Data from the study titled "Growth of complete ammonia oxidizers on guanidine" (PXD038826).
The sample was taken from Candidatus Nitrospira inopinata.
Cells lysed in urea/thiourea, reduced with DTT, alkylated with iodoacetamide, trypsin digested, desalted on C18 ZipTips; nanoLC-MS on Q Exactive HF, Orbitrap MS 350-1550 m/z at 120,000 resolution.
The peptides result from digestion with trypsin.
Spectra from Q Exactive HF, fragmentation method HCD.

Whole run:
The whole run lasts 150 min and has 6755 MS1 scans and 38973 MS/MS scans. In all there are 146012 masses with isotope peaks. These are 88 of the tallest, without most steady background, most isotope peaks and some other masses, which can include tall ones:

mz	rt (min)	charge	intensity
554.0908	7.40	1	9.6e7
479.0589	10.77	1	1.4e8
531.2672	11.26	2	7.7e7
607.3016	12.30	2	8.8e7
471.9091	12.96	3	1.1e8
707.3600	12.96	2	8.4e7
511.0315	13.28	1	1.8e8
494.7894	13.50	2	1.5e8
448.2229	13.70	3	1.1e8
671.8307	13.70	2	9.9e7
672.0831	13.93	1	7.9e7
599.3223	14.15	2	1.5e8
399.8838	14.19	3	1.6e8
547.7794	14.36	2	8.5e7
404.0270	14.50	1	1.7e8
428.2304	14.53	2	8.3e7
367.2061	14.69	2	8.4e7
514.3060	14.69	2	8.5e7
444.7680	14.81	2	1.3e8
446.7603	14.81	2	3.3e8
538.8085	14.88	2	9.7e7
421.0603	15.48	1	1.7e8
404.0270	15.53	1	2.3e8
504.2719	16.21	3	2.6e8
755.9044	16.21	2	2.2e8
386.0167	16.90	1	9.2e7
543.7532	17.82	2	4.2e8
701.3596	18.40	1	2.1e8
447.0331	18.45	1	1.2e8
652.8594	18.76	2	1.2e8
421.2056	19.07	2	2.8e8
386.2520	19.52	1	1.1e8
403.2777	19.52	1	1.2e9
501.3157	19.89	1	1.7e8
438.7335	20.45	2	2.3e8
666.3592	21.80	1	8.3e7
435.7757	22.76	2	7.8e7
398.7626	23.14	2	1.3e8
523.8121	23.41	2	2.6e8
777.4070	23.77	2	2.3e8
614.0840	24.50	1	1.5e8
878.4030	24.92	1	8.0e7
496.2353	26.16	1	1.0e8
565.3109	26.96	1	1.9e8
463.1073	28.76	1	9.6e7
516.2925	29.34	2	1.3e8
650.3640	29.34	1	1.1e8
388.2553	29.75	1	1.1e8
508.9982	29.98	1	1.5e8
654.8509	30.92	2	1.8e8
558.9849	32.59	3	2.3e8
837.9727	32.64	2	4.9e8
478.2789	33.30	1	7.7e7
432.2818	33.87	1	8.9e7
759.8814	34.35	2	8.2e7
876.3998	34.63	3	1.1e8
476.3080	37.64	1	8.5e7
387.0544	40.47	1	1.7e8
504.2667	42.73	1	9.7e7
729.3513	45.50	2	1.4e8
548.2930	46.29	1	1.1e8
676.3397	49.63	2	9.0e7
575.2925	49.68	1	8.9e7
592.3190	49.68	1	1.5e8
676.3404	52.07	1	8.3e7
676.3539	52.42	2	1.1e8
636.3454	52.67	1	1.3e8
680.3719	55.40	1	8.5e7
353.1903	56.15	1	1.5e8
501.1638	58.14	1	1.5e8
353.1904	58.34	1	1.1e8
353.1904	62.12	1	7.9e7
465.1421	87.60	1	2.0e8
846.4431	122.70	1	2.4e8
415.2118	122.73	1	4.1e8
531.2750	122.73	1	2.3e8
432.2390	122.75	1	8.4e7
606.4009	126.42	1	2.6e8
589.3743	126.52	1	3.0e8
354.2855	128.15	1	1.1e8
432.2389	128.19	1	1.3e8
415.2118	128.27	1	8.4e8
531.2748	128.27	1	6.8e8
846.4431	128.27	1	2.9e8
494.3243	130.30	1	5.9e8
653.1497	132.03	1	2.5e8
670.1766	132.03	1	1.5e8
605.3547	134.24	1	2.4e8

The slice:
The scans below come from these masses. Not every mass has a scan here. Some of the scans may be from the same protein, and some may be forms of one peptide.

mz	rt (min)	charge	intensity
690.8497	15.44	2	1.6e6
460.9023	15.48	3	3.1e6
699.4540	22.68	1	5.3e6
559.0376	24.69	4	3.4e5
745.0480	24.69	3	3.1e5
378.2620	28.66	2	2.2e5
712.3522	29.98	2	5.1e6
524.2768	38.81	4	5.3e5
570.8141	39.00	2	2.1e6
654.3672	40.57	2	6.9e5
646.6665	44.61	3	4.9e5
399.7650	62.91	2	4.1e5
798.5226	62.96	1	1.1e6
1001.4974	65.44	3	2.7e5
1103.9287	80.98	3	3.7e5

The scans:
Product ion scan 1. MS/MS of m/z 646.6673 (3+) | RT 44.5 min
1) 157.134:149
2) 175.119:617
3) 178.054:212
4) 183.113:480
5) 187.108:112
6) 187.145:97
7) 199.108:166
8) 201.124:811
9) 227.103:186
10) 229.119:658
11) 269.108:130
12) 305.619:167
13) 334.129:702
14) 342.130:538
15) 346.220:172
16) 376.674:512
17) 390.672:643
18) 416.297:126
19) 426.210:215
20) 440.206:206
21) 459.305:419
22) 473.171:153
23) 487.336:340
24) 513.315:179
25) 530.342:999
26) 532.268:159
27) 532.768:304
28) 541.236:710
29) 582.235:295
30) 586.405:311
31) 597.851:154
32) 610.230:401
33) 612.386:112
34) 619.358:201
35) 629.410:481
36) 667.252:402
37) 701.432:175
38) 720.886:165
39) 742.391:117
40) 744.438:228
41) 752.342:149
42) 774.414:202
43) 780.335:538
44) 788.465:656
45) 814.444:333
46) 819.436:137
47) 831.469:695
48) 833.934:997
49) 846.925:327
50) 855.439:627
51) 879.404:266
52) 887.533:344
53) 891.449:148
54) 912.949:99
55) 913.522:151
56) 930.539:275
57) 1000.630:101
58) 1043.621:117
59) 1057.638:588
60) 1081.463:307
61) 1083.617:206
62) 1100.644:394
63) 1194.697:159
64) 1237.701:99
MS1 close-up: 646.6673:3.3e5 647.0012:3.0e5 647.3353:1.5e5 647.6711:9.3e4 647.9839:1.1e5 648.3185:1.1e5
Candidate sequences:
1) IDPEDMHGLVSDVAIK(+43.01)R (prob. 0.90)
From: CRISPR-associated protein Csd2 (NITINOP_2581, A0A0S4KSV4, Candidatus Nitrospira)
Assignments: 175.119 -> y1; 346.220 -> y2; 459.305 -> y3; 530.342 -> y4; 629.410 -> y5; 744.438 -> y6; 831.469 -> y7; 930.539 -> y8; 1043.621 -> y9; 1100.644 -> y10; 1237.701 -> y11; 619.358 -> y11++; 742.391 -> y13++; 855.439 -> y15++; 912.949 -> y16++; 229.119 -> b2; 513.315 -> y4-NH3; 612.386 -> y5-NH3; 814.444 -> y7-NH3; 1083.617 -> y10-NH3; 846.925 -> y15-NH3++; 201.124 -> a2; 342.130 -> DPE internal; 473.171 -> PEDM internal; 610.230 -> PEDMH internal; 667.252 -> PEDMHG internal

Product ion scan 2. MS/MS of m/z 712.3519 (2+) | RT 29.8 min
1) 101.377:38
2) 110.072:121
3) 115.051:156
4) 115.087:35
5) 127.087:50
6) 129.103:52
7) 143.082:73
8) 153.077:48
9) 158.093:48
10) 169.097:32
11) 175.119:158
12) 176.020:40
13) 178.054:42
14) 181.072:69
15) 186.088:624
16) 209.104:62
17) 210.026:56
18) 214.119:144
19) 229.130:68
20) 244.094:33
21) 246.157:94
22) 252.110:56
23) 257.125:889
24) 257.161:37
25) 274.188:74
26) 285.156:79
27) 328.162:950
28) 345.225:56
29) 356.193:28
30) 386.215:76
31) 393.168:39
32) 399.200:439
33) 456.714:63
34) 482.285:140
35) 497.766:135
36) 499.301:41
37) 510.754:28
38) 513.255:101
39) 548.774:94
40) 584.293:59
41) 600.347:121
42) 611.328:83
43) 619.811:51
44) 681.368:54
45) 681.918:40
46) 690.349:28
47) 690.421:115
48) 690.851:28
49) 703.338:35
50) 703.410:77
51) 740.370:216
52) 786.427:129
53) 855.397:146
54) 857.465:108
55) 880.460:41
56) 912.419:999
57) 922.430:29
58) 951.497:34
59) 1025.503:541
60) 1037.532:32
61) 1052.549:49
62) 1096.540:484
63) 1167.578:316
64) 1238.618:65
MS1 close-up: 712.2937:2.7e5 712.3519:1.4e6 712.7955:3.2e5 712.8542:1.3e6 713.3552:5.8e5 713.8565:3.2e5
Candidate sequences:
1) (+43.01)-AAAAALGDEEHVAR (prob. 0.90)
From: Histidinol-phosphate aminotransferase (hisC, A0A0S4KQI1, Candidatus Nitrospira)
Assignments: 175.119 -> y1; 246.157 -> y2; 345.225 -> y3; 482.285 -> y4; 611.328 -> y5; 740.370 -> y6; 855.397 -> y7; 912.419 -> y8; 456.714 -> y8++; 1025.503 -> y9; 513.255 -> y9++; 1096.540 -> y10; 548.774 -> y10++; 1167.578 -> y11; 584.293 -> y11++; 1238.618 -> y12; 619.811 -> y12++; 115.051 -> b1; 186.088 -> b2; 257.125 -> b3; 328.162 -> b4; 399.200 -> b5; 158.093 -> a2; 229.130 -> a3; 115.087 -> AA-CO internal; 143.082 -> AA internal; 214.119 -> AAA internal; 285.156 -> AAAA internal; 110.072 -> immonium H

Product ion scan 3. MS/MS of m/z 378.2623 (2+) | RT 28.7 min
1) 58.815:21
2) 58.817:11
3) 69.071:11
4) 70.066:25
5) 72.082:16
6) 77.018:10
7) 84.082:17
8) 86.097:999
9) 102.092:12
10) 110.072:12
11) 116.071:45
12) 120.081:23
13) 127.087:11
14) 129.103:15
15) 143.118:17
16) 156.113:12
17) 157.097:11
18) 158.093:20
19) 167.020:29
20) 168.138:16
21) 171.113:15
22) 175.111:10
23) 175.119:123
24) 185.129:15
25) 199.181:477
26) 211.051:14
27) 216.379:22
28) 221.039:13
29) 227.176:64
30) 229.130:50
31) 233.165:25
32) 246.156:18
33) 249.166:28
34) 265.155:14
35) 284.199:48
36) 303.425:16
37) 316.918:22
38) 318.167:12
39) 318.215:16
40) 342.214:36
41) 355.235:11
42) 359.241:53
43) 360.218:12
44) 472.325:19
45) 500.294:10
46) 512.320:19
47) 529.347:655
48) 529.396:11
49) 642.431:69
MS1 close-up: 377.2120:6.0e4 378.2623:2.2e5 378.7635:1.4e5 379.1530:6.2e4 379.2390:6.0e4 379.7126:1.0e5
Candidate sequences:
1) LLGLLAR (prob. 0.85)
2) LIGIIAR (prob. 0.10)
From: Histidinol-phosphate aminotransferase (hisC, A0A0S4KQI1, Candidatus Nitrospira)
Assignments under the best match: 175.119 -> y1; 246.156 -> y2; 359.241 -> y3; 472.325 -> y4; 529.347 -> y5; 642.431 -> y6; 227.176 -> b2; 284.199 -> b3; 158.093 -> y1-NH3; 229.130 -> y2-NH3; 342.214 -> y3-NH3; 512.320 -> y5-NH3; 199.181 -> a2; 143.118 -> LG-CO internal; 171.113 -> LG internal; 185.129 -> LA internal; 355.235 -> GLLA internal; 86.097 -> immonium L/I

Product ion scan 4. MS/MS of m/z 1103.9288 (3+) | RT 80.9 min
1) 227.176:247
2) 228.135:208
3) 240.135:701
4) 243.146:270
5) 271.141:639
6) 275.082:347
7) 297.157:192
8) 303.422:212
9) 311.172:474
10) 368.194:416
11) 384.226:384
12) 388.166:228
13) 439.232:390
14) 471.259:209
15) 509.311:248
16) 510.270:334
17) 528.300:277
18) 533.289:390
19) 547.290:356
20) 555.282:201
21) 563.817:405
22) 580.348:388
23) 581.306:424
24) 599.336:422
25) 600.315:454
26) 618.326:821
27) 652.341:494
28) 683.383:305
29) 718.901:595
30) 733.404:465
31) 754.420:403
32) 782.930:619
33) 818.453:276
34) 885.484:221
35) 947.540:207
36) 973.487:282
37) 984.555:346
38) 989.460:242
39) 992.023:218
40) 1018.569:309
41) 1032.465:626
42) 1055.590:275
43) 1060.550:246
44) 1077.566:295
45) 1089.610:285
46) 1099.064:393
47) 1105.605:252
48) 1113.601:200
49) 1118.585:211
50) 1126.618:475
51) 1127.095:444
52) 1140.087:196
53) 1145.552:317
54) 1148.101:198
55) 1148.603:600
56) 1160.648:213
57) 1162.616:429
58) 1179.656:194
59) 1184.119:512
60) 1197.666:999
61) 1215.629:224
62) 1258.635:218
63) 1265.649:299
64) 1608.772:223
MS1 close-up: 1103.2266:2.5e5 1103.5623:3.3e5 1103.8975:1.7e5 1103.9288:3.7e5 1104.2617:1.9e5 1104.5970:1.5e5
Candidate sequences: unassigned

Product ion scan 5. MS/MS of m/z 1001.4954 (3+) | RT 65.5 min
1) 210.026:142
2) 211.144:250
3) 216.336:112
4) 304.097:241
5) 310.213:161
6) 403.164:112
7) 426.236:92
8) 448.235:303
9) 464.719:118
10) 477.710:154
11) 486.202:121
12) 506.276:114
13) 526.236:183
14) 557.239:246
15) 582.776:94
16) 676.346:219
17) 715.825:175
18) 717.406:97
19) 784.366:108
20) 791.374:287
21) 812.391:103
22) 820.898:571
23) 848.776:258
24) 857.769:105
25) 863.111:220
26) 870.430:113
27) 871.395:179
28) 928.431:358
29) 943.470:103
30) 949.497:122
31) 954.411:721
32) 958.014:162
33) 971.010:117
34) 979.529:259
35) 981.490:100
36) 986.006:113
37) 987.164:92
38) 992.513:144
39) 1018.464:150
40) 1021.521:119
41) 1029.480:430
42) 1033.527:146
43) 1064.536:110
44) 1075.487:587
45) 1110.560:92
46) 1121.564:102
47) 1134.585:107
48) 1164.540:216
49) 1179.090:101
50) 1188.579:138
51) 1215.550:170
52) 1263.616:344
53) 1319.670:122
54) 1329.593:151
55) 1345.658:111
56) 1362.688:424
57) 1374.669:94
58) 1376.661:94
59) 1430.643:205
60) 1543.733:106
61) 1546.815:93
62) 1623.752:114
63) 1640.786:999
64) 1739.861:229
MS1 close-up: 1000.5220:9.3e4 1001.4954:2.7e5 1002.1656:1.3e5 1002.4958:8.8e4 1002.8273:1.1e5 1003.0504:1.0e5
Candidate sequences:
1) (+43.01)-MEVTAAHGNPIVVPLTNWTHDLDAMAR (prob. 0.85)
2) anything else (prob. 0.15)
From: Histidinol-phosphate aminotransferase (hisC, A0A0S4KQI1, Candidatus Nitrospira)
Assignments: 448.235 -> y4; 676.346 -> y6; 791.374 -> y7; 928.431 -> y8; 464.719 -> y8++; 1029.480 -> y9; 1215.550 -> y10; 1329.593 -> y11; 1430.643 -> y12; 715.825 -> y12++; 1543.733 -> y13; 1640.786 -> y14; 820.898 -> y14++; 1739.861 -> y15; 870.430 -> y15++; 1110.560 -> y20++; 1179.090 -> y21++; 943.470 -> y26+++; 304.097 -> b2; 403.164 -> b3; 954.411 -> b9; 477.710 -> b9++; 526.236 -> b10++; 1164.540 -> b11; 582.776 -> b11++; 1263.616 -> b12; 1362.688 -> b13; 1623.752 -> y14-NH3; 812.391 -> y14-NH3++; 486.202 -> b4-H2O; 557.239 -> b5-H2O; 1345.658 -> b13-NH3; 211.144 -> PI internal; 310.213 -> PIV internal; 426.236 -> PLTN internal

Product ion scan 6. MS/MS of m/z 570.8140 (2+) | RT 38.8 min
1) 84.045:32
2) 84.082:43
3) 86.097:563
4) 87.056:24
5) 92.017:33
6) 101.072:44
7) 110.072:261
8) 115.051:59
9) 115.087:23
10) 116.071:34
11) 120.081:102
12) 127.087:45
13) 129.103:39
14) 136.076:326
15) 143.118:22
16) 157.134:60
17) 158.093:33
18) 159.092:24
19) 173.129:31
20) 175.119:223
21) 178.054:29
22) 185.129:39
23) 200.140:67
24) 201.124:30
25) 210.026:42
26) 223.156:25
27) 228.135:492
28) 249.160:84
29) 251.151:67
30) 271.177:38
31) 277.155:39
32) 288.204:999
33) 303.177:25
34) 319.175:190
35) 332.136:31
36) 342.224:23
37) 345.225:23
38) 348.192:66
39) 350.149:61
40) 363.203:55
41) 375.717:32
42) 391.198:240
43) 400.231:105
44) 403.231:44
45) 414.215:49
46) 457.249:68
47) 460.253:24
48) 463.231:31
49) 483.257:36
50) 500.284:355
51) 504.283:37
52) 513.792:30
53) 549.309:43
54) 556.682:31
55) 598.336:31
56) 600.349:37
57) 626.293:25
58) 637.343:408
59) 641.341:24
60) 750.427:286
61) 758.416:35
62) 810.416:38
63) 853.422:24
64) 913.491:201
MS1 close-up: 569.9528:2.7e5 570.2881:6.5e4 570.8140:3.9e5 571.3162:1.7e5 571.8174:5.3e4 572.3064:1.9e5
Candidate sequences:
1) (+43.01)-ALYIHPDIR (prob. 0.90)
From: Histidinol-phosphate aminotransferase (hisC, A0A0S4KQI1, Candidatus Nitrospira)
Assignments: 175.119 -> y1; 288.204 -> y2; 403.231 -> y3; 500.284 -> y4; 637.343 -> y5; 319.175 -> y5++; 750.427 -> y6; 375.717 -> y6++; 913.491 -> y7; 457.249 -> y7++; 513.792 -> y8++; 115.051 -> b1; 228.135 -> b2; 391.198 -> b3; 504.283 -> b4; 641.341 -> b5; 853.422 -> b7; 158.093 -> y1-NH3; 271.177 -> y2-NH3; 483.257 -> y4-NH3; 87.056 -> a1; 200.140 -> a2; 363.203 -> a3; 223.156 -> IH-CO internal; 249.160 -> LY-CO internal; 251.151 -> IH internal; 277.155 -> LY internal; 350.149 -> HPD internal; 414.215 -> YIH internal; 463.231 -> IHPD internal; 86.097 -> immonium L/I; 110.072 -> immonium H; 136.076 -> immonium Y

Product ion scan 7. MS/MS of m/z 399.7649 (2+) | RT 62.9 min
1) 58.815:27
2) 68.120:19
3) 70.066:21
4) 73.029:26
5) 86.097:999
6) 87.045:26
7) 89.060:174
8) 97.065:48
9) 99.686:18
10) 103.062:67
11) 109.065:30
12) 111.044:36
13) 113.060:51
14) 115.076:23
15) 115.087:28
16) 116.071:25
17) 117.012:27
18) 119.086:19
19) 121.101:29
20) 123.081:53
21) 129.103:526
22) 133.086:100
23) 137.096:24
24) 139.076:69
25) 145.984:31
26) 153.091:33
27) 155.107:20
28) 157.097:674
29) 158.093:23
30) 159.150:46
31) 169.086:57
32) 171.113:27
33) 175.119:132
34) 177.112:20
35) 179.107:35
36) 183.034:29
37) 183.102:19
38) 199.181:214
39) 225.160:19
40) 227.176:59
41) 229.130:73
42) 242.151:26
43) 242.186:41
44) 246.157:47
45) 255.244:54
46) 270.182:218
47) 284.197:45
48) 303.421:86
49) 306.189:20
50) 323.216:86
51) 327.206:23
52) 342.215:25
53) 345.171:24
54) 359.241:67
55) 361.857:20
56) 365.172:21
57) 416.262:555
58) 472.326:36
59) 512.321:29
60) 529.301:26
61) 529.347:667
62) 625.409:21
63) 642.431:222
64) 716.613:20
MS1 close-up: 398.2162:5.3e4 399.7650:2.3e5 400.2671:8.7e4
Compared with scan 3, this peptide measures about 43.01 Da heavier. Shared peaks include that scan's y1, y2, y3, y4, y5 and y6. Shifted by that mass: scan 3's b2 to 270.182, b3 to 327.206.
Candidate sequences:
1) (+43.01)-LLGLLAR (prob. 0.85)
2) anything else (prob. 0.15)
From: Histidinol-phosphate aminotransferase (hisC, A0A0S4KQI1, Candidatus Nitrospira)
Assignments: 175.119 -> y1; 246.157 -> y2; 359.241 -> y3; 472.326 -> y4; 529.347 -> y5; 642.431 -> y6; 157.097 -> b1; 270.182 -> b2; 327.206 -> b3; 158.093 -> y1-NH3; 229.130 -> y2-NH3; 342.215 -> y3-NH3; 512.321 -> y5-NH3; 625.409 -> y6-NH3; 129.103 -> a1; 242.186 -> a2; 171.113 -> LG internal; 199.181 -> LL-CO internal; 227.176 -> LL internal; 284.197 -> LGL internal; 86.097 -> immonium L/I

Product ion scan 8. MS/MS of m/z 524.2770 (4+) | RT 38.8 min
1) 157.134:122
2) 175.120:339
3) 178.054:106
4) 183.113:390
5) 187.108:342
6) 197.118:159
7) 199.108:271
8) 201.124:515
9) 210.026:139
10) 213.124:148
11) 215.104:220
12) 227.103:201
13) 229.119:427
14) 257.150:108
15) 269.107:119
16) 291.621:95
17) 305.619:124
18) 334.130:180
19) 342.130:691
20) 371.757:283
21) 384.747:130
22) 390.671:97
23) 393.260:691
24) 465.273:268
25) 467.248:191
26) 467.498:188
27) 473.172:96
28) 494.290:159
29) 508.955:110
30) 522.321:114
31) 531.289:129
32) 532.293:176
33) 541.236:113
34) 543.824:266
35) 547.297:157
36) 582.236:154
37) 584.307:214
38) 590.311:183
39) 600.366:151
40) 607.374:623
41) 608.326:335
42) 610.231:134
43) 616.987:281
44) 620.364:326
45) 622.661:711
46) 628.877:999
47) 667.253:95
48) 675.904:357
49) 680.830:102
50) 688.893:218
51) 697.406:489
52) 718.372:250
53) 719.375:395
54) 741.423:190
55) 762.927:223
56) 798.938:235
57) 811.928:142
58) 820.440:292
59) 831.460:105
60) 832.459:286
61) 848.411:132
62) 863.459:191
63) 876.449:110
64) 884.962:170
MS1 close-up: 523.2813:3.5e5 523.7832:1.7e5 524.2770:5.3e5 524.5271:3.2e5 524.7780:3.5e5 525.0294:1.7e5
Compared with scan 1, the neutral mass is about 156.10 Da heavier. Recurring here: scan 1's b2 and y1. Moved by the same mass, divided by the ion's charge: that scan's y11++ to 697.406 (y12++ here), y13++ to 820.440 (y14++ here).
Candidate sequences:
1) IDPEDMHGLVSDVAIK(+43.01)RR (prob. 0.85)
2) anything else (prob. 0.15)
From: CRISPR-associated protein Csd2 (NITINOP_2581, A0A0S4KSV4, Candidatus Nitrospira)
Assignments: 175.120 -> y1; 393.260 -> y6++; 494.290 -> y8++; 543.824 -> y9++; 600.366 -> y10++; 628.877 -> y11++; 697.406 -> y12++; 465.273 -> y12+++; 762.927 -> y13++; 508.955 -> y13+++; 820.440 -> y14++; 547.297 -> y14+++; 884.962 -> y15++; 590.311 -> y15+++; 622.661 -> y16+++; 467.248 -> y16++++; 229.119 -> b2; 384.747 -> y6-NH3++; 620.364 -> y11-NH3++; 688.893 -> y12-NH3++; 811.928 -> y14-NH3++; 876.449 -> y15-NH3++; 201.124 -> a2; 187.108 -> VS internal; 199.108 -> PE-CO internal; 215.104 -> DV internal; 227.103 -> PE internal; 269.107 -> MH internal; 342.130 -> DPE internal; 473.172 -> PEDM internal; 610.231 -> PEDMH internal; 667.253 -> PEDMHG internal; 467.498 -> y16++++ M+1

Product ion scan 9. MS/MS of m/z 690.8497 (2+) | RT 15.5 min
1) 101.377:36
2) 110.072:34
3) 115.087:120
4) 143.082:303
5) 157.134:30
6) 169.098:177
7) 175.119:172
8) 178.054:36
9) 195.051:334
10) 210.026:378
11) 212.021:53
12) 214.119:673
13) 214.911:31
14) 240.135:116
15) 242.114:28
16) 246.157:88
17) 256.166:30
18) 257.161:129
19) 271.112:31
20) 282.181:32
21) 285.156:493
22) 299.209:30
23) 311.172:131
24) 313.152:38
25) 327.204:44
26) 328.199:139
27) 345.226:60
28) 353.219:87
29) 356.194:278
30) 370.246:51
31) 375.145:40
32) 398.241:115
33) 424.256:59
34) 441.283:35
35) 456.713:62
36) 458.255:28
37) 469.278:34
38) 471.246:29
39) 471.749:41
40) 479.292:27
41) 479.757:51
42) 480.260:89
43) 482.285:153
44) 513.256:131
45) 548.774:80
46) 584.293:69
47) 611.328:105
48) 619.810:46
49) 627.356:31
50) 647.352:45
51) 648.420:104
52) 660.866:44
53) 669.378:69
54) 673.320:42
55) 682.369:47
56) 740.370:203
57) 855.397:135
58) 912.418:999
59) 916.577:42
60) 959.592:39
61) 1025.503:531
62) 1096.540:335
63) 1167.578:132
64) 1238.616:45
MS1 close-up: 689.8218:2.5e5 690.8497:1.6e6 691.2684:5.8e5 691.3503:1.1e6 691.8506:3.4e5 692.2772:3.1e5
Compared with scan 2, the neutral mass is about 43.00 Da lighter. The peaks in common include that scan's y9, y9++, y10, y10++, y11, y11++, y12 and y12++. Shifted by that mass: that scan's b2 to 143.082, b3 to 214.119, b4 to 285.156, b5 to 356.194.
Candidate sequences:
1) AAAAALGDEEHVAR (prob. 0.99)
From: Histidinol-phosphate aminotransferase (hisC, A0A0S4KQI1, Candidatus Nitrospira)
Assignments: 175.119 -> y1; 246.157 -> y2; 345.226 -> y3; 482.285 -> y4; 611.328 -> y5; 740.370 -> y6; 855.397 -> y7; 912.418 -> y8; 456.713 -> y8++; 1025.503 -> y9; 513.256 -> y9++; 1096.540 -> y10; 548.774 -> y10++; 1167.578 -> y11; 584.293 -> y11++; 1238.616 -> y12; 619.810 -> y12++; 143.082 -> b2; 214.119 -> b3; 285.156 -> b4; 356.194 -> b5; 469.278 -> b6; 328.199 -> y3-NH3; 115.087 -> a2; 257.161 -> a4; 441.283 -> a6; 256.166 -> AAL internal; 327.204 -> AAAL internal; 110.072 -> immonium H

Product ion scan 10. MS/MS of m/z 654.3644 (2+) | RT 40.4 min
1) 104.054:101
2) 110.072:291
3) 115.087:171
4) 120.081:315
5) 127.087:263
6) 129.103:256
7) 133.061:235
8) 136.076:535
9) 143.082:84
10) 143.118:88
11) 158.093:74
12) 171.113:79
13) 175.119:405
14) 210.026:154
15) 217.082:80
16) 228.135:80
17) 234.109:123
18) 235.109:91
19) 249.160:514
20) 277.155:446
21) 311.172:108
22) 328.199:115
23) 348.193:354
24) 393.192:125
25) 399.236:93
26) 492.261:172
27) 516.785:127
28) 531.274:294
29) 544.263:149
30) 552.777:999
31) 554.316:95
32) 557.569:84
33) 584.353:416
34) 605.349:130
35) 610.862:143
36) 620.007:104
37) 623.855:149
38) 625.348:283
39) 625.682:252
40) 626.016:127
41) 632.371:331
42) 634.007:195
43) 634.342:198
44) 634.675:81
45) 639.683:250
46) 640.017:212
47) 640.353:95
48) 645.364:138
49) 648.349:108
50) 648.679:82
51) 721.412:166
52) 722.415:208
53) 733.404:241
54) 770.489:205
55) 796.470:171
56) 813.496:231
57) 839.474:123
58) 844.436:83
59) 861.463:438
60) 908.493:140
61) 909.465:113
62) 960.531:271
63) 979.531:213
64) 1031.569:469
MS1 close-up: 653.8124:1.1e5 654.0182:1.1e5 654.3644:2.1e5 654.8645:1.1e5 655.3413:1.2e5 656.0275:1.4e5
Candidate sequences:
1) LYAVQQIVMSR (prob. 0.99)
From: non-specific protein-tyrosine kinase (NITINOP_2390, A0A0S4L058, Candidatus Nitrospira)
Assignments: 175.119 -> y1; 393.192 -> y3; 492.261 -> y4; 605.349 -> y5; 733.404 -> y6; 861.463 -> y7; 960.531 -> y8; 1031.569 -> y9; 277.155 -> b2; 348.193 -> b3; 158.093 -> y1-NH3; 844.436 -> y7-NH3; 249.160 -> a2; 104.054 -> immonium M; 136.076 -> immonium Y

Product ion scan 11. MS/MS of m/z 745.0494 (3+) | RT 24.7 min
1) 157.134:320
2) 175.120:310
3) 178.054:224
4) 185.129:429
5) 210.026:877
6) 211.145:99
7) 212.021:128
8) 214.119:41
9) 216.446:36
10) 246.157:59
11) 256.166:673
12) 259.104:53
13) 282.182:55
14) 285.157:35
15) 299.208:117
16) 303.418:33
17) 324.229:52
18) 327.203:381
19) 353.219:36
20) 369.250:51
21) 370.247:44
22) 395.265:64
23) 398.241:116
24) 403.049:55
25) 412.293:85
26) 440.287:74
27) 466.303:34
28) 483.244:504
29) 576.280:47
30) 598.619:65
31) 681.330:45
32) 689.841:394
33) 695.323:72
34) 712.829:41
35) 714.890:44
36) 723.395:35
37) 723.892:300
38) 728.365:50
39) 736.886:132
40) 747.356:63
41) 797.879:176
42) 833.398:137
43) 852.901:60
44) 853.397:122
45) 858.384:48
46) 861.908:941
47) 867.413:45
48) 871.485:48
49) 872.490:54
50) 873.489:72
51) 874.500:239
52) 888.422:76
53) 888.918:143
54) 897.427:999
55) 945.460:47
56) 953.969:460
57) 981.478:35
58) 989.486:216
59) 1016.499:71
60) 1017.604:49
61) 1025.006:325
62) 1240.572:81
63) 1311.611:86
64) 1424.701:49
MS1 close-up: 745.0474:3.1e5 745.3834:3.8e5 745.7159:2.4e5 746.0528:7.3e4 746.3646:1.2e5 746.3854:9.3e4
Candidate sequences:
1) ALAALAGATDNLHRYPDGGGHR (prob. 0.99)
From: Histidinol-phosphate aminotransferase (hisC, A0A0S4KQI1, Candidatus Nitrospira)
Assignments: 175.120 -> y1; 483.244 -> y5; 695.323 -> y7; 858.384 -> y8; 576.280 -> y10++; 689.841 -> y12++; 747.356 -> y13++; 797.879 -> y14++; 833.398 -> y15++; 861.908 -> y16++; 897.427 -> y17++; 953.969 -> y18++; 989.486 -> y19++; 1025.006 -> y20++; 185.129 -> b2; 256.166 -> b3; 327.203 -> b4; 440.287 -> b5; 681.330 -> y12-NH3++; 852.901 -> y16-H2O++; 853.397 -> y16-NH3++; 888.422 -> y17-H2O++; 888.918 -> y17-NH3++; 945.460 -> y18-NH3++; 1016.499 -> y20-NH3++; 157.134 -> a2; 299.208 -> a4; 412.293 -> a5; 369.250 -> LAAL internal

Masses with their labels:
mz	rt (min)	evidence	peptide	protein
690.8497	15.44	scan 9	AAAAALGDEEHVAR	hisC
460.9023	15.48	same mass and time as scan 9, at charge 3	AAAAALGDEEHVAR	hisC
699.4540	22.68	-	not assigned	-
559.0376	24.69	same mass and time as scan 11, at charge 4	ALAALAGATDNLHRYPDGGGHR	hisC
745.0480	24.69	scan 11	ALAALAGATDNLHRYPDGGGHR	hisC
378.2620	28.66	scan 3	LLGLLAR	hisC
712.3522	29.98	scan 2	(+43.01)-AAAAALGDEEHVAR	hisC
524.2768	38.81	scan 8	IDPEDMHGLVSDVAIK(+43.01)RR	CRISPR-associated protein Csd2 (A0A0S4KSV4)
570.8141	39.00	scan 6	(+43.01)-ALYIHPDIR	hisC
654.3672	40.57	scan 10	LYAVQQIVMSR	non-specific protein-tyrosine kinase (A0A0S4L058)
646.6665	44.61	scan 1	IDPEDMHGLVSDVAIK(+43.01)R	CRISPR-associated protein Csd2 (A0A0S4KSV4)
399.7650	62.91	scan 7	(+43.01)-LLGLLAR	hisC
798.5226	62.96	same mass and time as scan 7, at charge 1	(+43.01)-LLGLLAR	hisC
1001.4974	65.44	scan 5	(+43.01)-MEVTAAHGNPIVVPLTNWTHDLDAMAR	hisC
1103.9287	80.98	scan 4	not assigned	-

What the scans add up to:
- Scans 1 and 8: 2 peptides of CRISPR-associated protein Csd2 (NITINOP_2581, A0A0S4KSV4, Candidatus Nitrospira). These scans cover residues 33-50 of its 332 residues.
- Scans 2, 3, 5, 6, 7, 9 and 11: 5 peptides of Histidinol-phosphate aminotransferase (hisC, A0A0S4KQI1, Candidatus Nitrospira). These scans cover residues 2-10, 49-70, 95-101, 122-148 and 262-275 of its 361 residues.